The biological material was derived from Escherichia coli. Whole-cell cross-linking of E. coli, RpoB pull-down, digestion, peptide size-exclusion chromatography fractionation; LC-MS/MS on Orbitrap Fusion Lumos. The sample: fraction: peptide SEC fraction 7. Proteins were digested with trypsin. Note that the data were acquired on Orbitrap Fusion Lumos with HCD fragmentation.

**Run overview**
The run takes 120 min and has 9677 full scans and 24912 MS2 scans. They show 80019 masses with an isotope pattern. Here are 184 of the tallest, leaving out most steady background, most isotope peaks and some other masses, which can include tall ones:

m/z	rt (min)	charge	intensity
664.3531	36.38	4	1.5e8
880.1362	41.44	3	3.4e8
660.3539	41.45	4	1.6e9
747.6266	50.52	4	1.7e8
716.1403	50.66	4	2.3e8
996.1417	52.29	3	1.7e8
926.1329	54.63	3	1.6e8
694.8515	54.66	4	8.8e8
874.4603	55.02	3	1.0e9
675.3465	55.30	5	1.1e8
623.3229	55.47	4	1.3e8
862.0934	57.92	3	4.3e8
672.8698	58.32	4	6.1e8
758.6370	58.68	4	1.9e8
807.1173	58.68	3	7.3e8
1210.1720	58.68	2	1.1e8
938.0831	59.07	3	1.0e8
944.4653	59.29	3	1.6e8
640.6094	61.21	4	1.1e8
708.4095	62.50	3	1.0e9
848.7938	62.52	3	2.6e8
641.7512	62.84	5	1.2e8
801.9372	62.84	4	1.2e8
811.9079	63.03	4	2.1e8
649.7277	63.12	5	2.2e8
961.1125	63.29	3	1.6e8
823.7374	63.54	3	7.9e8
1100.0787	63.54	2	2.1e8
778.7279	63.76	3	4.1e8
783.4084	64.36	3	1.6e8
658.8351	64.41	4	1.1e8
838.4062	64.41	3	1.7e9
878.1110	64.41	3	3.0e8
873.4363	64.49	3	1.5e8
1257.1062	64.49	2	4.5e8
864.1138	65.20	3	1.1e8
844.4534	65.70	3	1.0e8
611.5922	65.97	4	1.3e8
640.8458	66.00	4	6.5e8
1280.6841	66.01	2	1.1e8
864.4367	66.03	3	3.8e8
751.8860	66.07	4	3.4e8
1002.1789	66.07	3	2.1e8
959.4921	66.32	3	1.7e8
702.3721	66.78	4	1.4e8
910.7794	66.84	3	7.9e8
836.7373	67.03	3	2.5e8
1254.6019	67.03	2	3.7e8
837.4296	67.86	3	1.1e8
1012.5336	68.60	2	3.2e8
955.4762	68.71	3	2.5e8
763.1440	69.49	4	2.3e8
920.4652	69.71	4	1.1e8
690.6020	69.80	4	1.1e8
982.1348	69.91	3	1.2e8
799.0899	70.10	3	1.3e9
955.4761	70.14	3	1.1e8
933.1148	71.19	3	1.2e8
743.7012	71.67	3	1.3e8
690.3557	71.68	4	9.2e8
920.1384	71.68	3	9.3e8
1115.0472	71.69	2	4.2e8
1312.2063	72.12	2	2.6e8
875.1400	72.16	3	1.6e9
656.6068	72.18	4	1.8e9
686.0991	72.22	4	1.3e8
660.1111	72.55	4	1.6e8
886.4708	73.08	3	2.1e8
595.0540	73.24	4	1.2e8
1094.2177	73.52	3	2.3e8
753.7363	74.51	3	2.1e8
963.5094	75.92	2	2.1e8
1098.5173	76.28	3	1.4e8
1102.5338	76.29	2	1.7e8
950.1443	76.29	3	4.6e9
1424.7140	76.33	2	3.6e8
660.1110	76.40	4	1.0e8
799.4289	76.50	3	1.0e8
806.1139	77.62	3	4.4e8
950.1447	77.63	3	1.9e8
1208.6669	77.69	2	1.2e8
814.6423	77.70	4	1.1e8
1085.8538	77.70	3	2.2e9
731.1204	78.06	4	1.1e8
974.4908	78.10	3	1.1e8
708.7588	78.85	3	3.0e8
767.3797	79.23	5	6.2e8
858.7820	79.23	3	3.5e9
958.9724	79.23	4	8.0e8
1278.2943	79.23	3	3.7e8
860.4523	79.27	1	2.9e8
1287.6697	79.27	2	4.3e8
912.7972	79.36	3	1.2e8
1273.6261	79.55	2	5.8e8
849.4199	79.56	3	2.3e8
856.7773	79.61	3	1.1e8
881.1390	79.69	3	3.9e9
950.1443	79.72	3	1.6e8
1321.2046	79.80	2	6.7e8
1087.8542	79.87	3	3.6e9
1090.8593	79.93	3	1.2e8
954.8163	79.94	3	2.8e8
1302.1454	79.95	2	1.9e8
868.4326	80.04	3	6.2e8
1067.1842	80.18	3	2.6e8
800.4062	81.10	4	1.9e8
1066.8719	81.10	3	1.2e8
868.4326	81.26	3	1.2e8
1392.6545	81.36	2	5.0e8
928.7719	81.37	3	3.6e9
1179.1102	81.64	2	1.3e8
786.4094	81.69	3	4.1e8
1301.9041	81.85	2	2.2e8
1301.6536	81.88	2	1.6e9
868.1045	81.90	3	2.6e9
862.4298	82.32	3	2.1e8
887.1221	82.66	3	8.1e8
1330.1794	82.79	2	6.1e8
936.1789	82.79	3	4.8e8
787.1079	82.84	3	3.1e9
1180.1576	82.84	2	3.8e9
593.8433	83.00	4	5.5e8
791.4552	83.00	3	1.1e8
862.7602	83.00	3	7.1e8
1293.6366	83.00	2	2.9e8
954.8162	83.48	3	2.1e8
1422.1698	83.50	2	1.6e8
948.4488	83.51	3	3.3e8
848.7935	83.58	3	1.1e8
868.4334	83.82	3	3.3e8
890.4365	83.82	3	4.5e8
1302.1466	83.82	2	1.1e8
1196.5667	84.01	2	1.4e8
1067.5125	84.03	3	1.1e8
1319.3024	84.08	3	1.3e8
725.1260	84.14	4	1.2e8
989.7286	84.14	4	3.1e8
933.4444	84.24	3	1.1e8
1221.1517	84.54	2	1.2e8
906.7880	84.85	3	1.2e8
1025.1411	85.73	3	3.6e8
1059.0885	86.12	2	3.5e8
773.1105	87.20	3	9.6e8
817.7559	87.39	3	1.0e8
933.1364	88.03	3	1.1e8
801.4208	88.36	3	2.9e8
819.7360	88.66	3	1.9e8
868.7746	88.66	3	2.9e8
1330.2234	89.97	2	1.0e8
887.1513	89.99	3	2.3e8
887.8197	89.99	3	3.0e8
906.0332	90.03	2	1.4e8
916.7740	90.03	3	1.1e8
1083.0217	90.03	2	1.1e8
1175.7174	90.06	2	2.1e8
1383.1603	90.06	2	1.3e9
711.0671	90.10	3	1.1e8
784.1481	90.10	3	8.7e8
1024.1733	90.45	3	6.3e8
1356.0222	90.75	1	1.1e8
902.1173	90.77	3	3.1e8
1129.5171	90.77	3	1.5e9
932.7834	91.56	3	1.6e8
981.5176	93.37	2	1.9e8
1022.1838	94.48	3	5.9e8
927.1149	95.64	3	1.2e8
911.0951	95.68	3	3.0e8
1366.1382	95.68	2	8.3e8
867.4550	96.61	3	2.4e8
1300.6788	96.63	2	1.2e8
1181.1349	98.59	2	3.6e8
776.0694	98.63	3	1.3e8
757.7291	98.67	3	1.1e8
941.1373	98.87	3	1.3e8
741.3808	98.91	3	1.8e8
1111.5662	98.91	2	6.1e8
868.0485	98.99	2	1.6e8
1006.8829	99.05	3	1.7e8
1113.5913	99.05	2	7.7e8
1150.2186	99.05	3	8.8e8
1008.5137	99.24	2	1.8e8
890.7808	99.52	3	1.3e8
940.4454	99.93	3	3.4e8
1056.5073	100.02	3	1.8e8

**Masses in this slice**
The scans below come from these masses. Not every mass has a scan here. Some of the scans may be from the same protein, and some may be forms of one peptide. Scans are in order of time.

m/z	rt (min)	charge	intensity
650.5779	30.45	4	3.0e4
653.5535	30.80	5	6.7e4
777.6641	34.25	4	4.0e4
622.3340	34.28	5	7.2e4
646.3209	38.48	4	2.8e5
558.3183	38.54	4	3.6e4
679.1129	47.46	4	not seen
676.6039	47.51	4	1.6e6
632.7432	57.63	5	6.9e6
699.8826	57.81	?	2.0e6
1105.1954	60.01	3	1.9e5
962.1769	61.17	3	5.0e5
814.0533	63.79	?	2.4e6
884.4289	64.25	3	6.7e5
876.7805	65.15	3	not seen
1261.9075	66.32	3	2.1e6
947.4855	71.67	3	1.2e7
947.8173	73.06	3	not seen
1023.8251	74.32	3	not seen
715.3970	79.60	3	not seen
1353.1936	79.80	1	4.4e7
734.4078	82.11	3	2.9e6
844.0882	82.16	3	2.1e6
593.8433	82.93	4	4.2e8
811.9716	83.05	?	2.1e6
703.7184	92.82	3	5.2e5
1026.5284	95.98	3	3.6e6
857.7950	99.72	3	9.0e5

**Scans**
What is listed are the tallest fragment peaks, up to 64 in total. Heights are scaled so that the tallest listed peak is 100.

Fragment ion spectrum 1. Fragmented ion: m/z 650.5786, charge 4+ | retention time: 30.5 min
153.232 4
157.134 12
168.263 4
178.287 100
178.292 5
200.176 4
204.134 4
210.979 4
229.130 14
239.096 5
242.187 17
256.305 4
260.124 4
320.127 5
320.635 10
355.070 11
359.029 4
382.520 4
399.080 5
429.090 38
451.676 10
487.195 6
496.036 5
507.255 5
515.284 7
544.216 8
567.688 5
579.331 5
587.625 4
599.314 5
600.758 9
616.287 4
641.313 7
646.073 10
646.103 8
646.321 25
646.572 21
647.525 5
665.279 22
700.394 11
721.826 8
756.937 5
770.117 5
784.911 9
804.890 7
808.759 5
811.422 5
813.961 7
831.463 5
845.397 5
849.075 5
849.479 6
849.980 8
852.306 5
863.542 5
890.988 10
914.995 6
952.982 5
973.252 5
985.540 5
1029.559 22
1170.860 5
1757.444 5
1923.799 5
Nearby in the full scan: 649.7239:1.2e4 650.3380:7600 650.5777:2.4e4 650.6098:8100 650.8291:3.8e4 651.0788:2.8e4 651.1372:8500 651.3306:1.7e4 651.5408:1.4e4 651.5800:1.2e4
Assignment: C[+57.0215]REHGMMANIEIKPTTGTGPLTGK [0.90]
Labelled peaks:
| m/z | ion |
|---|---|
| 204.13 | y2 |
| 260.12 | int(TTG) |
| 320.64 | b5^2 |
| 451.68 | b7^2 |
| 487.20 | b8^2 |
| 515.28 | y11^2 |
| 544.22 | b9^2 |
| 579.33 | y12^2 |
| 600.76 | b10^2 |
| 646.07 | precursor-H2O^4 |
| 646.32 | precursor-NH3^4 |
| 646.57 | precursor-NH3^4 iso1 |
| 665.28 | b11^2 |
| 700.39 | y14^2 |
| 721.83 | b12^2 |
| 756.94 | y15^2 |
| 813.96 | y16^2 |
| 831.46 | y9 |
| 849.48 | y17^2 |
| 849.98 | y17^2 iso1 |
| 915.00 | y18^2 |
| 1029.56 | y11 |

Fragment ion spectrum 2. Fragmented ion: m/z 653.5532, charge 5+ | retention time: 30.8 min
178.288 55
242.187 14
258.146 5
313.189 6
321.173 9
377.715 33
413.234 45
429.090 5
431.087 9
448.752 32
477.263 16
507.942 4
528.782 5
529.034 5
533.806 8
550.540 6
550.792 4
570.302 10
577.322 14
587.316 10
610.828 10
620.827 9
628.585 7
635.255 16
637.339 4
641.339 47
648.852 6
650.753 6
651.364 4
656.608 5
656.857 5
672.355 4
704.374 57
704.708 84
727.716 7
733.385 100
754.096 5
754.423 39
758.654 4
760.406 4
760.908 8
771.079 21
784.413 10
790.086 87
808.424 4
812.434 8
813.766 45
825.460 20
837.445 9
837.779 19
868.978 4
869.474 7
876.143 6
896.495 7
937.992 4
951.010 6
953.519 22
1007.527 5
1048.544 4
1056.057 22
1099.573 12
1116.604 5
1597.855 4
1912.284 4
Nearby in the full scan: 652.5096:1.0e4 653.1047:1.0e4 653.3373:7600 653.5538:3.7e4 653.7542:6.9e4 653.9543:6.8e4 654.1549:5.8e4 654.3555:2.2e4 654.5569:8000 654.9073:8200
Assignment: RLDNAALAAGISPNYINAHGKPQSISAETKR [0.90]
Labelled peaks:
| m/z | ion |
|---|---|
| 258.15 | int(GIS) |
| 313.19 | int(LAAG) |
| 321.17 | b6^2 |
| 377.72 | b7^2 |
| 413.23 | b8^2 |
| 448.75 | b9^2 |
| 477.26 | b10^2 |
| 533.81 | b11^2 |
| 570.30 | b5 |
| 577.32 | b12^2 |
| 587.32 | y5-NH3 |
| 641.34 | b6 |
| 651.36 | y12^2 |
| 704.37 | y19^3 |
| 704.71 | y19^3 iso1 |
| 733.39 | y20^3 |
| 754.42 | b7 |
| 771.08 | y21^3 |
| 790.09 | y22^3 |
| 812.43 | y15^2 |
| 813.77 | y23^3 |
| 825.46 | b8 |
| 837.45 | y24^3 |
| 837.78 | y24^3 iso1 |
| 868.98 | y16^2 |
| 869.47 | y16^2 iso1 |
| 896.50 | b9 |
| 953.52 | b10 |
| 1007.53 | y18^2 |
| 1056.06 | y19^2 |
| 1099.57 | y20^2 |
| 1116.60 | y10 |

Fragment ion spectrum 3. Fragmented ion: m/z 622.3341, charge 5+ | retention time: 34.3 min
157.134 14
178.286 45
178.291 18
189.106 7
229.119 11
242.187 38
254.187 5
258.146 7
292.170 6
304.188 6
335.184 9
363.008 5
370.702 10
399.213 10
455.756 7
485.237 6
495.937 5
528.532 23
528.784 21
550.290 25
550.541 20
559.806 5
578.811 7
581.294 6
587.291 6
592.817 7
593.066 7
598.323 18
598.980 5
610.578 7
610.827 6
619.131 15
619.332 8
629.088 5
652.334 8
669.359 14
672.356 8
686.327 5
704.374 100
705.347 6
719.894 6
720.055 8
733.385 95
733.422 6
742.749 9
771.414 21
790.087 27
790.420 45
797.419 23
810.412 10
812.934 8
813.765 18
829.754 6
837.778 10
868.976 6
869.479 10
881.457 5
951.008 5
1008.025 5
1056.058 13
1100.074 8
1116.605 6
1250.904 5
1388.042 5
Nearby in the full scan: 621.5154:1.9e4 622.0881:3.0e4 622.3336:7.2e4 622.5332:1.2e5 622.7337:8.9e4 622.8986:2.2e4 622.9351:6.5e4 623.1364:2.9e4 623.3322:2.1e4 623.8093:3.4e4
Compared with scan 2, this peptide measures about 156.10 Da lighter. The peaks in common include scan 2's y10, y16^2, y19^2, y19^3, y20^3, y22^3 and y23^3. Moved by the same mass: scan 2's b6 to 485.24 (b5 here), b7 to 598.32 (b6 here), b8 to 669.36 (b7 here), b10 to 797.42 (b9 here).
Assignment: LDNAALAAGISPNYINAHGKPQSISAETKR [0.90]
Labelled peaks:
| m/z | ion |
|---|---|
| 229.12 | b2 |
| 258.15 | int(GIS) |
| 485.24 | b5 |
| 550.29 | y10-NH3^2 |
| 581.29 | b6-NH3 |
| 598.32 | b6 |
| 652.33 | b7-NH3 |
| 669.36 | b7 |
| 704.37 | y19^3 |
| 719.89 | y13^2 |
| 733.39 | y20^3 |
| 790.09 | y22^3 |
| 790.42 | y22^3 iso1 |
| 797.42 | b9 |
| 813.77 | y23^3 |
| 868.98 | y16^2 |
| 869.48 | y16^2 iso1 |
| 1056.06 | y19^2 |
| 1100.07 | b22-H2O^2 |
| 1116.61 | y10 |

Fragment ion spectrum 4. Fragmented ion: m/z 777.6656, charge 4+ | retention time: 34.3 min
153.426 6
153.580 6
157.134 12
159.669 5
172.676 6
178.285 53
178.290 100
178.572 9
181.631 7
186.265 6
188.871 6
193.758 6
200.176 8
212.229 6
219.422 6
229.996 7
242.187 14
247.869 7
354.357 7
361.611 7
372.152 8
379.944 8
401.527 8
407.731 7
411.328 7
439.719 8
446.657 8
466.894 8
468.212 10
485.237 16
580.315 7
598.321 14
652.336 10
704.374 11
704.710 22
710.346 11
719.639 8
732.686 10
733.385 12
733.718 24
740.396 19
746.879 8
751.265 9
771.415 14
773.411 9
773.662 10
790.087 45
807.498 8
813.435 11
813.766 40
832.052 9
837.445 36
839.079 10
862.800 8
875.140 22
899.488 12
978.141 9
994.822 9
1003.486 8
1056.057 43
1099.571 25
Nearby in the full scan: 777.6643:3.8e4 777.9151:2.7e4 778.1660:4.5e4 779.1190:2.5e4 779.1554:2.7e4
The same neutral mass as scan 3, in a different charge state and at about the same time. The peaks in common include scan 3's b5, b6, y19^2, y19^3, y20^3, y22^3 and y23^3.
Assignment: LDNAALAAGISPNYINAHGKPQSISAETKR [0.60]
Labelled peaks:
| m/z | ion |
|---|---|
| 372.15 | int(DNAA) |
| 468.21 | b5-NH3 |
| 485.24 | b5 |
| 580.32 | b6-H2O |
| 598.32 | b6 |
| 652.34 | b7-NH3 |
| 704.37 | y19^3 |
| 704.71 | y19^3 iso1 |
| 733.39 | y20^3 |
| 733.72 | y20^3 iso1 |
| 740.40 | b8 |
| 773.41 | precursor-NH3^4 |
| 773.66 | precursor-NH3^4 iso1 |
| 790.09 | y22^3 |
| 813.77 | y23^3 |
| 837.45 | y24^3 |
| 875.14 | y25^3 |
| 1056.06 | y19^2 |
| 1099.57 | y20^2 |

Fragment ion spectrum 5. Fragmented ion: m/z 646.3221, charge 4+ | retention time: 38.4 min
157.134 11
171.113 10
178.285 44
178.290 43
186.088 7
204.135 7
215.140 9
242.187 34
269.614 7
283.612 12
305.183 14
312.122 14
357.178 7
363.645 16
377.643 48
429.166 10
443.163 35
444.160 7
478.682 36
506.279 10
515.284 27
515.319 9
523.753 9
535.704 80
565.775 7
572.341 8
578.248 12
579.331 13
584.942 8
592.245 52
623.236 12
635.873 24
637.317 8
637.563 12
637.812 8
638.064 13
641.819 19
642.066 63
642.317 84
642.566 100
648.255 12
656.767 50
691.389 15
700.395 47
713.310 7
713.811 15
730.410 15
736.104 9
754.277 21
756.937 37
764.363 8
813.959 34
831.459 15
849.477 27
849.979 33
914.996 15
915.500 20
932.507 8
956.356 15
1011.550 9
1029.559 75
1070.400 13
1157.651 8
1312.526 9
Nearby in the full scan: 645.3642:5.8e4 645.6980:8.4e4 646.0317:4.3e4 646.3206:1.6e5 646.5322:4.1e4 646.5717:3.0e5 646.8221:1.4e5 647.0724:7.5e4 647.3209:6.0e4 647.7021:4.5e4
Compared with scan 1, the neutral mass is about 17.03 Da lighter. Shared peaks include that scan's y11, y11^2, y12^2, y14^2, y15^2, y16^2, y17^2 and y18^2. Moved by the same mass, divided by the ion's charge: that scan's b5^2 to 312.12, b7^2 to 443.16, b8^2 to 478.68, b9^2 to 535.70, b10^2 to 592.25.
Assignment: C[+39.9949]REHGMMANIEIKPTTGTGPLTGK [0.70]
Labelled peaks:
| m/z | ion |
|---|---|
| 186.09 | int(AN) |
| 204.14 | y2 |
| 215.14 | int(LT) |
| 242.19 | int(IK) |
| 283.61 | b4^2 |
| 305.18 | y3 |
| 312.12 | b5^2 |
| 357.18 | int(NIE) |
| 377.64 | b6^2 |
| 443.16 | b7^2 |
| 478.68 | b8^2 |
| 506.28 | y11-H2O^2 |
| 515.28 | y11^2 |
| 515.32 | y5 |
| 535.70 | b9^2 |
| 572.34 | y6 |
| 579.33 | y12^2 |
| 592.25 | b10^2 |
| 623.24 | b5 |
| 635.87 | y13^2 |
| 641.82 | precursor-H2O^4 |
| 642.07 | precursor-NH3^4 |
| 642.32 | precursor-NH3^4 iso1 |
| 642.57 | precursor-NH3^4 iso2 |
| 648.26 | b11-NH3^2 |
| 656.77 | b11^2 |
| 691.39 | y14-H2O^2 |
| 700.40 | y14^2 |
| 713.31 | b12^2 |
| 730.41 | y8 |
| 754.28 | b6 |
| 756.94 | y15^2 |
| 813.96 | y16^2 |
| 831.46 | y9 |
| 849.48 | y17^2 |
| 849.98 | y17^2 iso1 |
| 915.00 | y18^2 |
| 915.50 | y18^2 iso1 |
| 932.51 | y10 |
| 956.36 | b8 |
| 1011.55 | y11-H2O |
| 1029.56 | y11 |
| 1070.40 | b9 |
| 1157.65 | y12 |
| 1312.53 | b11 |

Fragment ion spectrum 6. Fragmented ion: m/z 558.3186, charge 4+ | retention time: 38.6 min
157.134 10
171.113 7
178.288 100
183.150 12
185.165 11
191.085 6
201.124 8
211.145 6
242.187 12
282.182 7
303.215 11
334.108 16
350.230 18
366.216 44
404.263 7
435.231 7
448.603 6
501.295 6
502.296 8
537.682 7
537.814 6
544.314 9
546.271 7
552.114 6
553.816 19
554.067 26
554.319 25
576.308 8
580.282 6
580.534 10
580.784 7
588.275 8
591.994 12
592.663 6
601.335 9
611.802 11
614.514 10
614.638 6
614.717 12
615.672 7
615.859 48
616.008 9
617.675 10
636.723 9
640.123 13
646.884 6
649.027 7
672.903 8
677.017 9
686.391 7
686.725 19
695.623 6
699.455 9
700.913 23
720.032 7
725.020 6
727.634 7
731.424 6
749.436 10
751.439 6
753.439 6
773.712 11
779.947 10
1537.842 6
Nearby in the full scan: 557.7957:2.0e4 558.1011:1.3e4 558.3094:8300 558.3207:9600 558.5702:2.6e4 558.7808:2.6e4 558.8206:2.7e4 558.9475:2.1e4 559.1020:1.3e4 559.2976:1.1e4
Assignment: PIAVYGAGTGLGVAHLVHVDKR [0.99]
Labelled peaks:
| m/z | ion |
|---|---|
| 183.15 | a2 |
| 211.15 | b2 |
| 282.18 | b3 |
| 303.22 | y2 |
| 448.60 | y12^3 |
| 501.30 | y14^3 |
| 502.30 | y8^2 |
| 537.81 | y9^2 |
| 544.31 | b5 |
| 553.82 | precursor-H2O^4 |
| 554.07 | precursor-NH3^4 |
| 554.32 | precursor-NH3^4 iso1 |
| 601.34 | b6 |
| 615.86 | y11^2 |
| 700.91 | y13^2 |
| 751.44 | y14^2 |
| 753.44 | y6 |
| 779.95 | y15^2 |

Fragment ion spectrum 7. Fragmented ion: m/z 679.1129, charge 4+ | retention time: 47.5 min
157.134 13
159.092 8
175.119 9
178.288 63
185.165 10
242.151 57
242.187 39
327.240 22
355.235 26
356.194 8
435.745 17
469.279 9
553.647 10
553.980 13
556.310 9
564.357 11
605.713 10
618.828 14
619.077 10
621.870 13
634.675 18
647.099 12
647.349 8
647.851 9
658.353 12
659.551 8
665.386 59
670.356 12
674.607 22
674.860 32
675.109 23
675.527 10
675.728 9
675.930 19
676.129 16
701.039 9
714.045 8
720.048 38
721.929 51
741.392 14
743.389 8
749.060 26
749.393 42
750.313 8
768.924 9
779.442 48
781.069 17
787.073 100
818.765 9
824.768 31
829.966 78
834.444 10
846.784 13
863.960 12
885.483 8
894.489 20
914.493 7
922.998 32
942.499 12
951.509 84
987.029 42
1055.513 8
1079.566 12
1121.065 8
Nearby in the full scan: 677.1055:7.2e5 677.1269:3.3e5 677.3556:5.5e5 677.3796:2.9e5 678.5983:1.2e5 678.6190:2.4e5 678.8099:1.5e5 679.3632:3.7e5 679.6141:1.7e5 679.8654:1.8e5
Assignment: AGLINSGGAAGGETDLSDAVRTAVINKR [0.99]
Labelled peaks:
| m/z | ion |
|---|---|
| 175.12 | y1 |
| 242.15 | b3 |
| 327.24 | a4 |
| 355.24 | b4 |
| 469.28 | b5 |
| 553.65 | y15^3 |
| 553.98 | y15^3 iso1 |
| 556.31 | b6 |
| 564.36 | y10^2 |
| 618.83 | y25^4 |
| 619.08 | y25^4 iso1 |
| 621.87 | y11^2 |
| 634.68 | y18^3 |
| 647.10 | y26^4 |
| 647.35 | y26^4 iso1 |
| 658.35 | y19^3 |
| 665.39 | y12^2 |
| 670.36 | b8 |
| 674.61 | precursor-H2O^4 |
| 674.86 | precursor-NH3^4 |
| 675.11 | precursor-NH3^4 iso1 |
| 701.04 | y21^3 |
| 720.05 | y22^3 |
| 721.93 | y13^2 |
| 741.39 | b9 |
| 749.06 | y23^3 |
| 749.39 | y23^3 iso1 |
| 779.44 | y14^2 |
| 787.07 | y24^3 |
| 824.77 | y25^3 |
| 829.97 | y15^2 |
| 885.48 | y16-H2O^2 |
| 894.49 | y16^2 |
| 914.49 | y17-NH3^2 |
| 923.00 | y17^2 |
| 942.50 | y18-H2O^2 |
| 951.51 | y18^2 |
| 987.03 | y19^2 |
| 1055.51 | b13 |
| 1079.57 | y22^2 |

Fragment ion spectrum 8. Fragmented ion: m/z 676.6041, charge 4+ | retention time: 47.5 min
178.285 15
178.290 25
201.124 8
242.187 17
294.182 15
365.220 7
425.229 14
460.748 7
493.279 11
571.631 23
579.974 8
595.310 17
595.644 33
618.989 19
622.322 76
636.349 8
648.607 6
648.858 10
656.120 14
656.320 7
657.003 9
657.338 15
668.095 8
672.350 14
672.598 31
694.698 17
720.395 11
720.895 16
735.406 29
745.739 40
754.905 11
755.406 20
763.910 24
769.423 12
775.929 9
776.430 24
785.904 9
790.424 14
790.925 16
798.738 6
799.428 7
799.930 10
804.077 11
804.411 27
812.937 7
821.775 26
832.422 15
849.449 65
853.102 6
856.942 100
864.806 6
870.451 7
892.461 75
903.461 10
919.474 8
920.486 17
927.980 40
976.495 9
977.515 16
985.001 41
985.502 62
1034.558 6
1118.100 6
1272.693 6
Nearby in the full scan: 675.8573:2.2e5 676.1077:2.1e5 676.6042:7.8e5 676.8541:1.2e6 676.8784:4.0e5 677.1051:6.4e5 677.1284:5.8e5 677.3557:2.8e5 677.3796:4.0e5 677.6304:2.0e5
Assignment: AAQLHIQITAHSPASADAANIEQAFK [0.99]
Labelled peaks:
| m/z | ion |
|---|---|
| 294.18 | y2 |
| 365.22 | y3 |
| 425.23 | y7^2 |
| 460.75 | y8^2 |
| 493.28 | y4 |
| 571.63 | b17^3 |
| 595.31 | b18^3 |
| 595.64 | b18^3 iso1 |
| 618.99 | b19^3 |
| 622.32 | y5 |
| 636.35 | b12^2 |
| 657.00 | b20^3 |
| 657.34 | b20^3 iso1 |
| 672.35 | precursor-NH3^4 |
| 672.60 | precursor-NH3^4 iso1 |
| 694.70 | b21^3 |
| 720.40 | b14^2 |
| 720.90 | b14^2 iso1 |
| 735.41 | y6 |
| 754.91 | b15-H2O^2 |
| 755.41 | b15-H2O^2 iso1 |
| 763.91 | b15^2 |
| 790.42 | b16-H2O^2 |
| 790.93 | b16-H2O^2 iso1 |
| 799.43 | b16^2 |
| 799.93 | b16^2 iso1 |
| 804.08 | b24^3 |
| 804.41 | b24^3 iso1 |
| 832.42 | y7-NH3 |
| 849.45 | y7 |
| 853.10 | b25^3 |
| 856.94 | b17^2 |
| 892.46 | b18^2 |
| 903.46 | y8-NH3 |
| 919.47 | b19-NH3^2 |
| 920.49 | y8 |
| 927.98 | b19^2 |
| 976.50 | b20-NH3^2 |
| 985.00 | b20^2 |
| 985.50 | b20^2 iso1 |

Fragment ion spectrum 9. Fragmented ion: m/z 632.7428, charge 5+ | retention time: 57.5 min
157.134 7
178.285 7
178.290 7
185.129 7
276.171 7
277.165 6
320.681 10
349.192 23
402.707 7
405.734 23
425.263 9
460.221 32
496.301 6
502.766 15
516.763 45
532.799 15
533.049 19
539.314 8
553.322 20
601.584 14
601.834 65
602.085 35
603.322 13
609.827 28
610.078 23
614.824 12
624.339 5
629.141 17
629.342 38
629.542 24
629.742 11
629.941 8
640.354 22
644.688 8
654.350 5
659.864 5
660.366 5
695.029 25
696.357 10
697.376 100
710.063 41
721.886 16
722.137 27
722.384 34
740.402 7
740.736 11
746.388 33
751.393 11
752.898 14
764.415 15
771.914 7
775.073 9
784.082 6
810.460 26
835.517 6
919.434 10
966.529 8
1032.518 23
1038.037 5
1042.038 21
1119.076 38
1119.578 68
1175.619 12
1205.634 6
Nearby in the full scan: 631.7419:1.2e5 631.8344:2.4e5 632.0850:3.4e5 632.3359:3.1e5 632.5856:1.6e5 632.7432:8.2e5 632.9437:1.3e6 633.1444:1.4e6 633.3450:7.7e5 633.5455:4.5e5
Assignment: FKEYVHDIPVYLIVHDNPGLLGSGAHLR [0.99]
Labelled peaks:
| m/z | ion |
|---|---|
| 276.17 | b2 |
| 277.17 | y5^2 |
| 320.68 | y6^2 |
| 349.19 | y7^2 |
| 402.71 | b6^2 |
| 405.73 | y8^2 |
| 425.26 | y3 |
| 460.22 | b7^2 |
| 496.30 | y4 |
| 516.76 | b8^2 |
| 539.31 | y11^2 |
| 553.32 | y5 |
| 614.82 | b10^2 |
| 629.14 | precursor-H2O^5 |
| 629.34 | precursor-NH3^5 |
| 629.54 | precursor-NH3^5 iso1 |
| 629.74 | precursor-NH3^5 iso2 |
| 629.94 | precursor-NH3^5 iso3 |
| 640.35 | y6 |
| 644.69 | y18^3 |
| 695.03 | b17^3 |
| 696.36 | b11^2 |
| 697.38 | y7 |
| 710.06 | y20^3 |
| 722.38 | y14^2 |
| 746.39 | b19^3 |
| 752.90 | b12^2 |
| 771.91 | y15^2 |
| 784.08 | b20^3 |
| 810.46 | y8 |
| 919.43 | b7 |
| 966.53 | y18^2 |
| 1032.52 | b8 |
| 1042.04 | b17^2 |
| 1119.08 | b19^2 |
| 1119.58 | b19^2 iso1 |
| 1175.62 | b20^2 |

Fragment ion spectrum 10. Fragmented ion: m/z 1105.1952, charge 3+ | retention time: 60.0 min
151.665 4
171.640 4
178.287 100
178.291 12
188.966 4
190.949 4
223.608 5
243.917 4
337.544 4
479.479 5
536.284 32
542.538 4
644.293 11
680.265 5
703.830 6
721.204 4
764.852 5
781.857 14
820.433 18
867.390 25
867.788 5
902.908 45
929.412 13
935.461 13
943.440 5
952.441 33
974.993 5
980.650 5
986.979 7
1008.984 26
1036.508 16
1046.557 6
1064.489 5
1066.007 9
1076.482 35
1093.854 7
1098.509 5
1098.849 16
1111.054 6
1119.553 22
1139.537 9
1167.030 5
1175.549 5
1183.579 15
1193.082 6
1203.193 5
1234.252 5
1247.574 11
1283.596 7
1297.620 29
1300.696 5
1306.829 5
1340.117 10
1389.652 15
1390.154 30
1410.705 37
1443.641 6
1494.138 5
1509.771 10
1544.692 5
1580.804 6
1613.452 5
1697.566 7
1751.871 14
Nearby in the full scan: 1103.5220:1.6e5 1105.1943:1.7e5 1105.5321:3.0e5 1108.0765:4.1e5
Assignment: FETERHEFPNFQGNAVINFTDANVPYTR [0.99]
Labelled peaks:
| m/z | ion |
|---|---|
| 536.28 | y4 |
| 644.29 | b10^2 |
| 781.86 | b12^2 |
| 820.43 | y7 |
| 867.39 | b14^2 |
| 902.91 | b15^2 |
| 929.41 | b7 |
| 935.46 | y8 |
| 943.44 | b16-H2O^2 |
| 952.44 | b16^2 |
| 1008.98 | b17^2 |
| 1036.51 | y9 |
| 1066.01 | b18^2 |
| 1076.48 | b8 |
| 1119.55 | y20^2 |
| 1139.54 | b19^2 |
| 1183.58 | y10 |
| 1193.08 | y21^2 |
| 1247.57 | b21^2 |
| 1297.62 | y11 |
| 1340.12 | b23^2 |
| 1389.65 | b24^2 |
| 1390.15 | b24^2 iso1 |
| 1410.71 | y12 |
| 1509.77 | y13 |
| 1544.69 | b12-H2O |
| 1580.80 | y14 |
| 1751.87 | y16 |

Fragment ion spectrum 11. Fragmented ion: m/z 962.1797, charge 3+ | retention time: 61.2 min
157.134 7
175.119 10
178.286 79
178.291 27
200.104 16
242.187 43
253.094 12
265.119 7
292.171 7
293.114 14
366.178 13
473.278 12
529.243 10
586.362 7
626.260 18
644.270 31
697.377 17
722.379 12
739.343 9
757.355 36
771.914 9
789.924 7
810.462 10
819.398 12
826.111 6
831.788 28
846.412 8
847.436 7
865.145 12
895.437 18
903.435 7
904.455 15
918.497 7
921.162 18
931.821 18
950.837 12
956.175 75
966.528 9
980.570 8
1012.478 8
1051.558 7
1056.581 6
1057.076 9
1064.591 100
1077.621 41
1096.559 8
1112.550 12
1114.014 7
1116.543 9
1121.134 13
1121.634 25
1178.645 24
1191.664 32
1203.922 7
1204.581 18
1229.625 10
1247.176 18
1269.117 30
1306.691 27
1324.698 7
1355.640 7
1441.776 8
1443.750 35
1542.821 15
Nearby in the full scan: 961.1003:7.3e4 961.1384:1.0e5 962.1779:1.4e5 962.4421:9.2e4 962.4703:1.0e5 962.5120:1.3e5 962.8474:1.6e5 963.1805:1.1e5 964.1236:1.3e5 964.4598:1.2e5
Compared with scan 9, this peptide measures about 275.16 Da lighter. Recurring here: scan 9's y7, y8, y14^2, y15^2 and y18^2. Shifted by that mass, divided by the ion's charge: scan 9's b7 to 644.27 (b5 here), b8 to 757.36 (b6 here), b17^2 to 904.46 (b15^2 here).
Assignment: EYVHDIPVYLIVHDNPGLLGSGAHLR [0.99]
Labelled peaks:
| m/z | ion |
|---|---|
| 175.12 | y1 |
| 253.09 | int(HD) |
| 293.11 | b2 |
| 366.18 | int(HDI) |
| 473.28 | int(IPVY) |
| 529.24 | b4 |
| 586.36 | int(PVYLI) |
| 626.26 | b5-H2O |
| 644.27 | b5 |
| 697.38 | y7 |
| 722.38 | y14^2 |
| 739.34 | b6-H2O |
| 757.36 | b6 |
| 771.91 | y15^2 |
| 789.92 | b13^2 |
| 810.46 | y8 |
| 831.79 | y23^3 |
| 847.44 | b14^2 |
| 904.46 | b15^2 |
| 956.18 | precursor-H2O^3 |
| 966.53 | y18^2 |
| 980.57 | y10 |
| 1064.59 | y20^2 |
| 1077.62 | y11 |
| 1116.54 | b9 |
| 1121.13 | y21^2 |
| 1121.63 | y21^2 iso1 |
| 1178.65 | y22^2 |
| 1191.66 | y12 |
| 1229.63 | b10 |
| 1247.18 | y23^2 |
| 1306.69 | y13 |
| 1324.70 | b11-H2O |
| 1441.78 | b12 |
| 1443.75 | y14 |
| 1542.82 | y15 |

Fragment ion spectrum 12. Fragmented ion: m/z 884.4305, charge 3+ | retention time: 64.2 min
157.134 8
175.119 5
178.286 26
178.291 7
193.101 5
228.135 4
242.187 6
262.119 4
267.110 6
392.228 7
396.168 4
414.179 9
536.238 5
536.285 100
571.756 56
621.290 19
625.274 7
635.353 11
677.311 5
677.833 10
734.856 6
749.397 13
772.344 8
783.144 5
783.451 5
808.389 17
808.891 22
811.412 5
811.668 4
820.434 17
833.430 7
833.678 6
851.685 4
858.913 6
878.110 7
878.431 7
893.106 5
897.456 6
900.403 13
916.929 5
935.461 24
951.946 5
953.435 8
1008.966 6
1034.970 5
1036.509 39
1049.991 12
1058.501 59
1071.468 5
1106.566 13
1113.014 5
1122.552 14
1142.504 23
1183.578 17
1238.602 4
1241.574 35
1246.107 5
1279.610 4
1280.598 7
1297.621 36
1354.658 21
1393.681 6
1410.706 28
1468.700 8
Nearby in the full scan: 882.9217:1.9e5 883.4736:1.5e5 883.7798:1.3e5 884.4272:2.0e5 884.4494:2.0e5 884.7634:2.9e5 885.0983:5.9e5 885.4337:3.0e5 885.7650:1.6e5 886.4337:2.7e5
Compared with scan 10, the neutral mass is about 662.29 Da lighter. Recurring here: scan 10's y4, y7, y8, y9, y10, y11 and y12. Shifted by that mass, divided by the ion's charge: that scan's b7 to 267.11 (b2 here), b8 to 414.18 (b3 here), b14^2 to 536.24 (b9^2 here), b15^2 to 571.76 (b10^2 here), b16^2 to 621.29 (b11^2 here).
Assignment: HEFPNFQGNAVINFTDANVPYTR [0.99]
Labelled peaks:
| m/z | ion |
|---|---|
| 175.12 | y1 |
| 228.14 | int(IN) |
| 262.12 | int(NF) |
| 267.11 | b2 |
| 396.17 | b3-H2O |
| 414.18 | b3 |
| 536.24 | b9^2 |
| 536.29 | y4 |
| 571.76 | b10^2 |
| 621.29 | b11^2 |
| 625.27 | b5 |
| 635.35 | y5 |
| 677.83 | b12^2 |
| 734.86 | b13^2 |
| 749.40 | y6 |
| 772.34 | b6 |
| 808.39 | b14^2 |
| 808.89 | b14^2 iso1 |
| 820.43 | y7 |
| 858.91 | b15^2 |
| 878.43 | precursor-H2O^3 |
| 900.40 | b7 |
| 935.46 | y8 |
| 951.95 | b17^2 |
| 1008.97 | b18^2 |
| 1036.51 | y9 |
| 1049.99 | b19-NH3^2 |
| 1058.50 | b19^2 |
| 1071.47 | b9 |
| 1142.50 | b10 |
| 1183.58 | y10 |
| 1241.57 | b11 |
| 1279.61 | y11-H2O |
| 1280.60 | y11-NH3 |
| 1297.62 | y11 |
| 1354.66 | b12 |
| 1393.68 | y12-NH3 |
| 1410.71 | y12 |
| 1468.70 | b13 |

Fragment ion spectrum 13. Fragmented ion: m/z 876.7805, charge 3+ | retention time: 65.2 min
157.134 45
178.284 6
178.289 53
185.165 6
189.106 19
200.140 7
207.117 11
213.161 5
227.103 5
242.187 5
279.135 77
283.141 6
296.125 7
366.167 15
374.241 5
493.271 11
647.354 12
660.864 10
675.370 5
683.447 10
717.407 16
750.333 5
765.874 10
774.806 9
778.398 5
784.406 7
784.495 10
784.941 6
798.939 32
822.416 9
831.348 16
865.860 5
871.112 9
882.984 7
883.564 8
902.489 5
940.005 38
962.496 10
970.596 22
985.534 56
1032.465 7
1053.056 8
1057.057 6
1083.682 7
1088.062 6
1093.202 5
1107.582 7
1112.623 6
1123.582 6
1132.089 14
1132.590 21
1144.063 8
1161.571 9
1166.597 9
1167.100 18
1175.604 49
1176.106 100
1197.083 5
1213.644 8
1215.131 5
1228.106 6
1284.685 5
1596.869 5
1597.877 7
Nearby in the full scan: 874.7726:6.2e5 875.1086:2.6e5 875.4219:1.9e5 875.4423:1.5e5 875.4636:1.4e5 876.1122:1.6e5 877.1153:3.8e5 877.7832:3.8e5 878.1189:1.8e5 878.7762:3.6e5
Assignment: RGGSFIGLNPIHALYPANPESASPY [0.90]
Labelled peaks:
| m/z | ion |
|---|---|
| 279.14 | y2 |
| 283.14 | int(PAN) |
| 366.17 | y3 |
| 660.86 | b13^2 |
| 717.41 | b14^2 |
| 750.33 | y7 |
| 798.94 | b15^2 |
| 871.11 | precursor-NH3^3 |
| 882.98 | b17^2 |
| 902.49 | b9 |
| 940.01 | b18^2 |
| 1032.47 | y10 |
| 1053.06 | b20^2 |
| 1088.06 | b21-NH3^2 |
| 1112.62 | b11 |
| 1123.58 | b22-NH3^2 |
| 1132.09 | b22^2 |
| 1132.59 | b22^2 iso1 |
| 1166.60 | b23-H2O^2 |
| 1167.10 | b23-NH3^2 |
| 1175.60 | b23^2 |
| 1176.11 | b23^2 iso1 |
| 1215.13 | b24-H2O^2 |
| 1228.11 | y24-NH3^2 |
| 1596.87 | b15 |
| 1597.88 | b15 iso1 |

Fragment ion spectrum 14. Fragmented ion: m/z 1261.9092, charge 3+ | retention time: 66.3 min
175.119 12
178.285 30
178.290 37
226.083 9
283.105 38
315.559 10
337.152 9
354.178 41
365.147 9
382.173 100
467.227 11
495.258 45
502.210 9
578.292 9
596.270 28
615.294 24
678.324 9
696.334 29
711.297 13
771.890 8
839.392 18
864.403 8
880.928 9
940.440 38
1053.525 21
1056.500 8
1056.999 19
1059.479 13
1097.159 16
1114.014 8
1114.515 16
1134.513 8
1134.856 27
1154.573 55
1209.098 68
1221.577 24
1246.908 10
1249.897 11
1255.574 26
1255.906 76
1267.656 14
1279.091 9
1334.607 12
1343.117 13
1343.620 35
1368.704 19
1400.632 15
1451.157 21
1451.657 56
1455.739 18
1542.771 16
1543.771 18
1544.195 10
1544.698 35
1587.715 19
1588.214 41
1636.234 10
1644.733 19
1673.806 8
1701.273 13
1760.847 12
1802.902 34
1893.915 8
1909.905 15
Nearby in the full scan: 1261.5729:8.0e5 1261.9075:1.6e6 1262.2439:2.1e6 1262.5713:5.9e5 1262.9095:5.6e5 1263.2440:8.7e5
Assignment: not identified

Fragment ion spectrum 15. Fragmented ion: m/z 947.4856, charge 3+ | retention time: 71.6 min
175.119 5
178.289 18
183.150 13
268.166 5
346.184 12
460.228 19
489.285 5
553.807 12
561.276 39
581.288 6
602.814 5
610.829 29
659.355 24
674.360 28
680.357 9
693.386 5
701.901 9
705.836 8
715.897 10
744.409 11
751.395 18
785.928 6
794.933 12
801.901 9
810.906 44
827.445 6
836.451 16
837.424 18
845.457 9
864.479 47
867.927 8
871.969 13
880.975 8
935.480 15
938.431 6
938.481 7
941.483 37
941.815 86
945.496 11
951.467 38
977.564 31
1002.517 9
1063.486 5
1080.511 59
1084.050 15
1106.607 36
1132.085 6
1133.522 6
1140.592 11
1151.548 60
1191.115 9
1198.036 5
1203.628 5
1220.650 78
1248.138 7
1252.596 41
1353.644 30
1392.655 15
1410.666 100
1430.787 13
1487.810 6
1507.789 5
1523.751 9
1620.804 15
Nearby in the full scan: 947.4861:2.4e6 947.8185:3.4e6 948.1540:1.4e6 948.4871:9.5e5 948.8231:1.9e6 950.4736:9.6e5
Assignment: LGLHC[+57.0215]VALLENPIGTTAENYLTNGNR [0.99]
Labelled peaks:
| m/z | ion |
|---|---|
| 175.12 | y1 |
| 268.17 | int(PIG) |
| 346.18 | y3 |
| 460.23 | y4 |
| 489.29 | b9^2 |
| 553.81 | b10^2 |
| 561.28 | y5 |
| 581.29 | b5 |
| 610.83 | b11^2 |
| 659.36 | b12^2 |
| 674.36 | y6 |
| 680.36 | b6 |
| 705.84 | y13^2 |
| 715.90 | b13^2 |
| 744.41 | b14^2 |
| 751.40 | b7 |
| 785.93 | b15-H2O^2 |
| 794.93 | b15^2 |
| 801.90 | y15-H2O^2 |
| 810.91 | y15^2 |
| 836.45 | b16-H2O^2 |
| 837.42 | y7 |
| 845.46 | b16^2 |
| 864.48 | b8 |
| 867.93 | y16^2 |
| 871.97 | b17-H2O^2 |
| 880.98 | b17^2 |
| 941.48 | precursor-H2O^3 |
| 941.82 | precursor-NH3^3 |
| 945.50 | b18^2 |
| 951.47 | y8 |
| 977.56 | b9 |
| 1002.52 | b19^2 |
| 1063.49 | y9-NH3 |
| 1080.51 | y9 |
| 1084.05 | b20^2 |
| 1106.61 | b10 |
| 1132.09 | b21-NH3^2 |
| 1140.59 | b21^2 |
| 1151.55 | y10 |
| 1191.12 | b22^2 |
| 1203.63 | b11-NH3 |
| 1220.65 | b11 |
| 1248.14 | b23^2 |
| 1252.60 | y11 |
| 1353.64 | y12 |
| 1392.66 | y13-H2O |
| 1410.67 | y13 |
| 1430.79 | b13 |
| 1487.81 | b14 |
| 1523.75 | y14 |
| 1620.80 | y15 |

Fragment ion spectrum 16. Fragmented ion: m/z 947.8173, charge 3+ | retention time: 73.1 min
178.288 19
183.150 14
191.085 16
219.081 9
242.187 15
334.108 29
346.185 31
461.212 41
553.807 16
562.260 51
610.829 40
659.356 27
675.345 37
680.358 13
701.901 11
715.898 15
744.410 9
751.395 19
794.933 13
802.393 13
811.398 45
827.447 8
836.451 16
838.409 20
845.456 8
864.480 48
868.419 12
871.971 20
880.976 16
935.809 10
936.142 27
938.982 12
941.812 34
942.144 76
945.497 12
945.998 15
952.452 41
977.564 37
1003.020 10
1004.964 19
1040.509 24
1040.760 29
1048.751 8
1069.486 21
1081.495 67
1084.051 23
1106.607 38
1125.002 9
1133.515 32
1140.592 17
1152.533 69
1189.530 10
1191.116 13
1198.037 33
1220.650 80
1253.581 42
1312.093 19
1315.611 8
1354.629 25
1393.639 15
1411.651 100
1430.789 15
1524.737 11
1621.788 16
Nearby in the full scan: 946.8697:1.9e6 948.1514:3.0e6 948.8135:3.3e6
Compared with scan 15, this peptide measures about 1.00 Da heavier. The peaks in common include scan 15's b15^2, b16^2, b17^2, b18^2, b20^2, b21^2, b22^2 and y3. Shifted by that mass: scan 15's y4 to 461.21, y5 to 562.26, y6 to 675.35, y7 to 838.41, y8 to 952.45.
Assignment: LGLHC[+57.0215]VALLENPIGTTAENYLTN[+0.9840]GNR [0.98]
Labelled peaks:
| m/z | ion |
|---|---|
| 346.19 | y3 |
| 461.21 | y4 |
| 553.81 | b10^2 |
| 562.26 | y5 |
| 610.83 | b11^2 |
| 659.36 | b12^2 |
| 675.35 | y6 |
| 680.36 | b6 |
| 715.90 | b13^2 |
| 744.41 | b14^2 |
| 751.40 | b7 |
| 794.93 | b15^2 |
| 802.39 | y15-H2O^2 |
| 811.40 | y15^2 |
| 836.45 | b16-H2O^2 |
| 838.41 | y7 |
| 845.46 | b16^2 |
| 864.48 | b8 |
| 868.42 | y16^2 |
| 871.97 | b17-H2O^2 |
| 880.98 | b17^2 |
| 941.81 | precursor-H2O^3 |
| 942.14 | precursor-NH3^3 |
| 945.50 | b18^2 |
| 946.00 | b18^2 iso1 |
| 952.45 | y8 |
| 977.56 | b9 |
| 1081.50 | y9 |
| 1084.05 | b20^2 |
| 1106.61 | b10 |
| 1140.59 | b21^2 |
| 1152.53 | y10 |
| 1191.12 | b22^2 |
| 1220.65 | b11 |
| 1253.58 | y11 |
| 1354.63 | y12 |
| 1393.64 | y13-H2O |
| 1411.65 | y13 |
| 1430.79 | b13 |
| 1524.74 | y14 |
| 1621.79 | y15 |

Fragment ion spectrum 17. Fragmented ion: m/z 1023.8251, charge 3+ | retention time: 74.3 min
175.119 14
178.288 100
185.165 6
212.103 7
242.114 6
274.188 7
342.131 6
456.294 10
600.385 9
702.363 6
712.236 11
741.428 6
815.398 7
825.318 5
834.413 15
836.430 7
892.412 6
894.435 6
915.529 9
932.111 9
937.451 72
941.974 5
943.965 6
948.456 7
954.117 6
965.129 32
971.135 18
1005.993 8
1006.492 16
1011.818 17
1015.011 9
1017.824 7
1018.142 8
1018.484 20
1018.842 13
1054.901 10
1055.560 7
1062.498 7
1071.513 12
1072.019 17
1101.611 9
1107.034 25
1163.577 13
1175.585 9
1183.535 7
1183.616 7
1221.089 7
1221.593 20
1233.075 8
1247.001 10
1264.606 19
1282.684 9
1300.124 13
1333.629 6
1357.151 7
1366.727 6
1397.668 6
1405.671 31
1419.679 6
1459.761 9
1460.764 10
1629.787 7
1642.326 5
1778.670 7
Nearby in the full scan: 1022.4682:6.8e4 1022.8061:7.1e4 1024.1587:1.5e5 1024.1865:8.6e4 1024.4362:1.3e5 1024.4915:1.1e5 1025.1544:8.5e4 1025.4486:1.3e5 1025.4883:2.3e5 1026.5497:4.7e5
Assignment: ASTPNASDIAMENNTWHQWSLDAILQR [0.99]
Labelled peaks:
| m/z | ion |
|---|---|
| 175.12 | y1 |
| 242.11 | b3-H2O |
| 600.39 | y5 |
| 915.53 | y8 |
| 937.45 | y24^3 |
| 971.14 | y25^3 |
| 1005.99 | y16^2 |
| 1006.49 | y16^2 iso1 |
| 1017.82 | precursor-H2O^3 |
| 1018.14 | precursor-NH3^3 |
| 1018.48 | precursor-NH3^3 iso1 |
| 1071.51 | y17^2 |
| 1072.02 | y17^2 iso1 |
| 1101.61 | y9 |
| 1107.03 | y18^2 |
| 1163.58 | y19^2 |
| 1221.09 | y20^2 |
| 1221.59 | y20^2 iso1 |
| 1264.61 | y21^2 |
| 1300.12 | y22^2 |
| 1357.15 | y23^2 |
| 1366.73 | y11 |
| 1405.67 | y24^2 |

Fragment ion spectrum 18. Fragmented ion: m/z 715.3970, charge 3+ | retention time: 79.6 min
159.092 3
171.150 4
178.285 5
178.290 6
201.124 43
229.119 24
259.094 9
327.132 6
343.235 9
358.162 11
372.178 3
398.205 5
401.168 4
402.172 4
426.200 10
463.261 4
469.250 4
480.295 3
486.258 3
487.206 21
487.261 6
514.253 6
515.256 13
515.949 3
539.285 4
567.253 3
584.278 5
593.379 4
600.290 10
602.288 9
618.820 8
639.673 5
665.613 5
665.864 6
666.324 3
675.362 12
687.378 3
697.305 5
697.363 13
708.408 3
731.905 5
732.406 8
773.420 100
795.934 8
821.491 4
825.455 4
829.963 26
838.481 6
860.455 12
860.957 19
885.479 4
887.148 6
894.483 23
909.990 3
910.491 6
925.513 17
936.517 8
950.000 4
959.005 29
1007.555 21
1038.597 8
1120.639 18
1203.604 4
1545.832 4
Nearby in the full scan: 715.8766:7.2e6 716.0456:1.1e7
Assignment: no peptide assigned

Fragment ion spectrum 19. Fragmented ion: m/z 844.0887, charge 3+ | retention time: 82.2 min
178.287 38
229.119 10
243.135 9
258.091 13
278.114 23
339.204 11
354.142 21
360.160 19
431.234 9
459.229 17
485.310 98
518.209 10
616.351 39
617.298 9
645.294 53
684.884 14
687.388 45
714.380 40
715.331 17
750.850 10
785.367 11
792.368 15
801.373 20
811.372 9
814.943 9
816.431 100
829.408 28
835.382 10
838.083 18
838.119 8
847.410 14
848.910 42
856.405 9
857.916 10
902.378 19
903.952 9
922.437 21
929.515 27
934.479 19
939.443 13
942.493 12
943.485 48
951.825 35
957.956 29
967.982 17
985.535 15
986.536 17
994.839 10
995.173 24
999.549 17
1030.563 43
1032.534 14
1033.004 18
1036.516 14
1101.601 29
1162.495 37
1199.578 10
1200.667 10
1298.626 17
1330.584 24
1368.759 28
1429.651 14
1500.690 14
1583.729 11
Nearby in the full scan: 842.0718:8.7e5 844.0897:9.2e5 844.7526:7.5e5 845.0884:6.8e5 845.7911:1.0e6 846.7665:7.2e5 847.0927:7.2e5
Assignment: LDMVGEPC[+57.0215]PYPAVATLEAMPQLK [0.99]
Labelled peaks:
| m/z | ion |
|---|---|
| 229.12 | b2 |
| 243.14 | int(LE) |
| 258.09 | int(PC[+57.0215]) |
| 339.20 | int(PQL) |
| 360.16 | b3 |
| 431.23 | a4 |
| 459.23 | b4 |
| 485.31 | y4 |
| 518.21 | int(PC[+57.0215]PY) |
| 616.35 | y5 |
| 617.30 | a6 |
| 645.29 | b6 |
| 684.88 | y13^2 |
| 687.39 | y6 |
| 814.94 | y15^2 |
| 816.43 | y7 |
| 838.08 | precursor-H2O^3 |
| 902.38 | b8 |
| 929.52 | y8 |
| 934.48 | y17-H2O^2 |
| 943.49 | y17^2 |
| 1030.56 | y9 |
| 1036.52 | y19^2 |
| 1101.60 | y10 |
| 1162.50 | b10 |
| 1200.67 | y11 |
| 1330.58 | b12 |
| 1368.76 | y13 |
| 1429.65 | b13 |
| 1500.69 | b14 |
| 1583.73 | b15-H2O |

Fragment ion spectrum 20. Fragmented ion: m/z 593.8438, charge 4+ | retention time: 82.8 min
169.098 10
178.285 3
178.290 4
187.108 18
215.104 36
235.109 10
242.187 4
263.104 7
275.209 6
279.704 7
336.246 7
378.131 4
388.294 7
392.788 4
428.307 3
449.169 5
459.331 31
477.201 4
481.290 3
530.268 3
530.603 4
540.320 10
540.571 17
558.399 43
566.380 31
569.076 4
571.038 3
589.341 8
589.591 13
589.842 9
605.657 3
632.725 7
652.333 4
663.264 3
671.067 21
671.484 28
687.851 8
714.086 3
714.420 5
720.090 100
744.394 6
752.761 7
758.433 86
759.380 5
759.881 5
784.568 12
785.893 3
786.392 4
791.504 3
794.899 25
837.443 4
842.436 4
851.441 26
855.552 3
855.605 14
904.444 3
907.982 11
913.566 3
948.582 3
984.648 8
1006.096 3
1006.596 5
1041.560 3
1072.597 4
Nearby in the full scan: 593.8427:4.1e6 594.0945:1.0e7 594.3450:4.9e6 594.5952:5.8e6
Assignment: no reliable match

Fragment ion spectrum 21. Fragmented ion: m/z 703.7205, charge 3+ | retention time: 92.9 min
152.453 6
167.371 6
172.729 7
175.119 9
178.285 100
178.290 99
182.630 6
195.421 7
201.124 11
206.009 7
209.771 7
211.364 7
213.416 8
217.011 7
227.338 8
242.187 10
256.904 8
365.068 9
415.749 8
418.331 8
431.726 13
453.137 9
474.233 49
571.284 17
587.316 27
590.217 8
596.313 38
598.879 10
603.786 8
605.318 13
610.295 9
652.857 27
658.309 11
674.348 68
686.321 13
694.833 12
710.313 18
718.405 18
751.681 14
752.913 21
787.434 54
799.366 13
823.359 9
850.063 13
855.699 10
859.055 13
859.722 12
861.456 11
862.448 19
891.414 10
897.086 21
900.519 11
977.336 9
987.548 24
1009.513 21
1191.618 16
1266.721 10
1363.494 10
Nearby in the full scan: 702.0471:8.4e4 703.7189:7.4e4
Assignment: QSHPVLEAFISLLSLPDSR [0.99]
Labelled peaks:
| m/z | ion |
|---|---|
| 175.12 | y1 |
| 201.12 | int(IS) |
| 431.73 | b8^2 |
| 474.23 | y4 |
| 587.32 | y5 |
| 596.31 | b11-H2O^2 |
| 605.32 | b11^2 |
| 652.86 | b12-H2O^2 |
| 674.35 | y6 |
| 718.41 | b13^2 |
| 752.91 | b14-H2O^2 |
| 787.43 | y7 |
| 862.45 | b8 |
| 900.52 | y8 |
| 987.55 | y9 |
| 1009.51 | b9 |
| 1191.62 | b11-H2O |

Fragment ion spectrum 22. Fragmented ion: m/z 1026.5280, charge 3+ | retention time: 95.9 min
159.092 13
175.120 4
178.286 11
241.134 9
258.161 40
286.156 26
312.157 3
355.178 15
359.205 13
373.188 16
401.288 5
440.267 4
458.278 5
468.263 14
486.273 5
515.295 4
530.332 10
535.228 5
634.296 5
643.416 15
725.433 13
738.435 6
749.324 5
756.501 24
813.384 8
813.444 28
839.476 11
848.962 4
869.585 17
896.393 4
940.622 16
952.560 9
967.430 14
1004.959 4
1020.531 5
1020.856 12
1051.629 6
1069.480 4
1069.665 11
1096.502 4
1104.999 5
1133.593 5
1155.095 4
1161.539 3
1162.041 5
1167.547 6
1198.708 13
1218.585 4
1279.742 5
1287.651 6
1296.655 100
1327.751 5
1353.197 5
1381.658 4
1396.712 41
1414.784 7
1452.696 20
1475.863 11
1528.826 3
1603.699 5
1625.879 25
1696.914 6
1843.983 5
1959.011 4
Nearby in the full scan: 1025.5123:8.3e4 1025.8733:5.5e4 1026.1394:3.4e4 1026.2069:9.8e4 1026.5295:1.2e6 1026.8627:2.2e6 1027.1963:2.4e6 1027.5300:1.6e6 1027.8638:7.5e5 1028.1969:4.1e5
Assignment: WVSLPGEGGHVDFAPNSEEEAIILEILR [0.99]
Labelled peaks:
| m/z | ion |
|---|---|
| 159.09 | W immonium |
| 175.12 | y1 |
| 258.16 | a2 |
| 286.16 | b2 |
| 355.18 | b3-H2O |
| 373.19 | b3 |
| 401.29 | y3 |
| 458.28 | a4 |
| 468.26 | b4-H2O |
| 486.27 | b4 |
| 530.33 | y4 |
| 535.23 | int(PGEGGH) |
| 643.42 | y5 |
| 756.50 | y6 |
| 813.44 | y14^2 |
| 848.96 | y15^2 |
| 869.59 | y7 |
| 940.62 | y8 |
| 1004.96 | b19^2 |
| 1020.53 | precursor-H2O^3 |
| 1020.86 | precursor-NH3^3 |
| 1069.48 | b20^2 |
| 1069.67 | y9 |
| 1105.00 | b21^2 |
| 1155.10 | y21^2 |
| 1161.54 | b22^2 |
| 1162.04 | b22^2 iso1 |
| 1198.71 | y10 |
| 1287.65 | y24-H2O^2 |
| 1296.66 | y24^2 |
| 1327.75 | y11 |
| 1353.20 | y25^2 |
| 1381.66 | b13 |
| 1396.71 | y26^2 |
| 1414.78 | y12 |
| 1452.70 | b14 |
| 1528.83 | y13 |
| 1625.88 | y14 |
| 1696.91 | y15 |
| 1843.98 | y16 |
| 1959.01 | y17 |

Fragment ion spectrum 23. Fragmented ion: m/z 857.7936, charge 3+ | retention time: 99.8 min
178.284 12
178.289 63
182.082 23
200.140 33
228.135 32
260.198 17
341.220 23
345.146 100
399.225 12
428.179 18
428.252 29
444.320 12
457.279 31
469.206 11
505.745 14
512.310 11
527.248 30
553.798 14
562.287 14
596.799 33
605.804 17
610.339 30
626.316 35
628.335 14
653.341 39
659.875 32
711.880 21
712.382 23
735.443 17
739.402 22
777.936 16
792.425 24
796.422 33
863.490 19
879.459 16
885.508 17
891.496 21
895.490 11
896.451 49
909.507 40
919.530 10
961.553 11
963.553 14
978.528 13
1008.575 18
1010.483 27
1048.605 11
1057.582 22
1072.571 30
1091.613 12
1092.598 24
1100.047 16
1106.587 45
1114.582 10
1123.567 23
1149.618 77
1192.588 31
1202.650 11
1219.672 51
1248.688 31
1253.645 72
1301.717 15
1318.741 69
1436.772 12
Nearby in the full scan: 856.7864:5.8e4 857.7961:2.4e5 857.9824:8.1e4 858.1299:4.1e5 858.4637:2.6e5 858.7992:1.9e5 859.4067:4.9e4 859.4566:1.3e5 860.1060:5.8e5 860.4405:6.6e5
Assignment: VPENLEEQAISLVGEDLYQALIK [0.90]
Labelled peaks:
| m/z | ion |
|---|---|
| 260.20 | y2 |
| 444.32 | y4 |
| 735.44 | y6 |
| 963.55 | y8 |
| 1010.48 | b9 |
| 1057.58 | y19-H2O^2 |
| 1092.60 | y9 |
| 1123.57 | b10 |
| 1149.62 | y10 |
| 1192.59 | b11-H2O |
| 1248.69 | y11 |

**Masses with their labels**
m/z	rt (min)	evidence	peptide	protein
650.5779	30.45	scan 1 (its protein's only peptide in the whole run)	C[+57.0215]REHGMMANIEIKPTTGTGPLTGK	ugpQ (rests on one peptide)
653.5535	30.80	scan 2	RLDNAALAAGISPNYINAHGKPQSISAETKR	malQ
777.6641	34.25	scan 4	LDNAALAAGISPNYINAHGKPQSISAETKR (uncertain)	malQ, if the peptide is right
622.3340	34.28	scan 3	LDNAALAAGISPNYINAHGKPQSISAETKR	malQ
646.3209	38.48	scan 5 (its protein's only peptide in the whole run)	C[+39.9949]REHGMMANIEIKPTTGTGPLTGK (uncertain)	ugpQ, if the peptide is right (rests on one peptide)
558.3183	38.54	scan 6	PIAVYGAGTGLGVAHLVHVDKR	glk
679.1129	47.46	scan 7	AGLINSGGAAGGETDLSDAVRTAVINKR	fbaB
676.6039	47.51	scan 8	AAQLHIQITAHSPASADAANIEQAFK	gcvR
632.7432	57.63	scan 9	FKEYVHDIPVYLIVHDNPGLLGSGAHLR	glk
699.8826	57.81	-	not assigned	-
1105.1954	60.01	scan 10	FETERHEFPNFQGNAVINFTDANVPYTR	glf
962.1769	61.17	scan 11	EYVHDIPVYLIVHDNPGLLGSGAHLR	glk
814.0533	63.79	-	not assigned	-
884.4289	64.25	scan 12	HEFPNFQGNAVINFTDANVPYTR	glf
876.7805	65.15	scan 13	RGGSFIGLNPIHALYPANPESASPY	malQ
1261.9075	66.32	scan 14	not assigned	-
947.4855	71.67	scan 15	LGLHC[+57.0215]VALLENPIGTTAENYLTNGNR	dcyD
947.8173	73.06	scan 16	LGLHC[+57.0215]VALLENPIGTTAENYLTN[+0.9840]GNR	dcyD
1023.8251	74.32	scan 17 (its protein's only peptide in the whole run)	ASTPNASDIAMENNTWHQWSLDAILQR	fucK (rests on one peptide)
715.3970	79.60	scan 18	not assigned	-
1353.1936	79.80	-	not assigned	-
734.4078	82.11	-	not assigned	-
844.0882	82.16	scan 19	LDMVGEPC[+57.0215]PYPAVATLEAMPQLK	yedF
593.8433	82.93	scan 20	not assigned	-
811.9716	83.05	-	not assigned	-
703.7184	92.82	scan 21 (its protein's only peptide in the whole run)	QSHPVLEAFISLLSLPDSR	recC (rests on one peptide)
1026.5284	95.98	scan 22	WVSLPGEGGHVDFAPNSEEEAIILEILR	glk
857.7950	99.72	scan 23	VPENLEEQAISLVGEDLYQALIK	glf

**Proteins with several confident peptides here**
- Scans 2, 3 and 13: 3 peptides of 4-alpha-glucanotransferase (malQ, P15977). These scans cover residues 5-35 and 177-201 of its 694 residues. Scan 4 may belong here too.
- Scans 6, 9, 11 and 22: 4 peptides of Glucokinase (glk, P0A6V9). These scans cover residues 129-178 and 287-314 of its 321 residues.
- Scans 10, 12 and 23: 3 peptides of UDP-galactopyranose mutase (glf, P37747). These scans cover residues 127-149 and 251-278 of its 367 residues.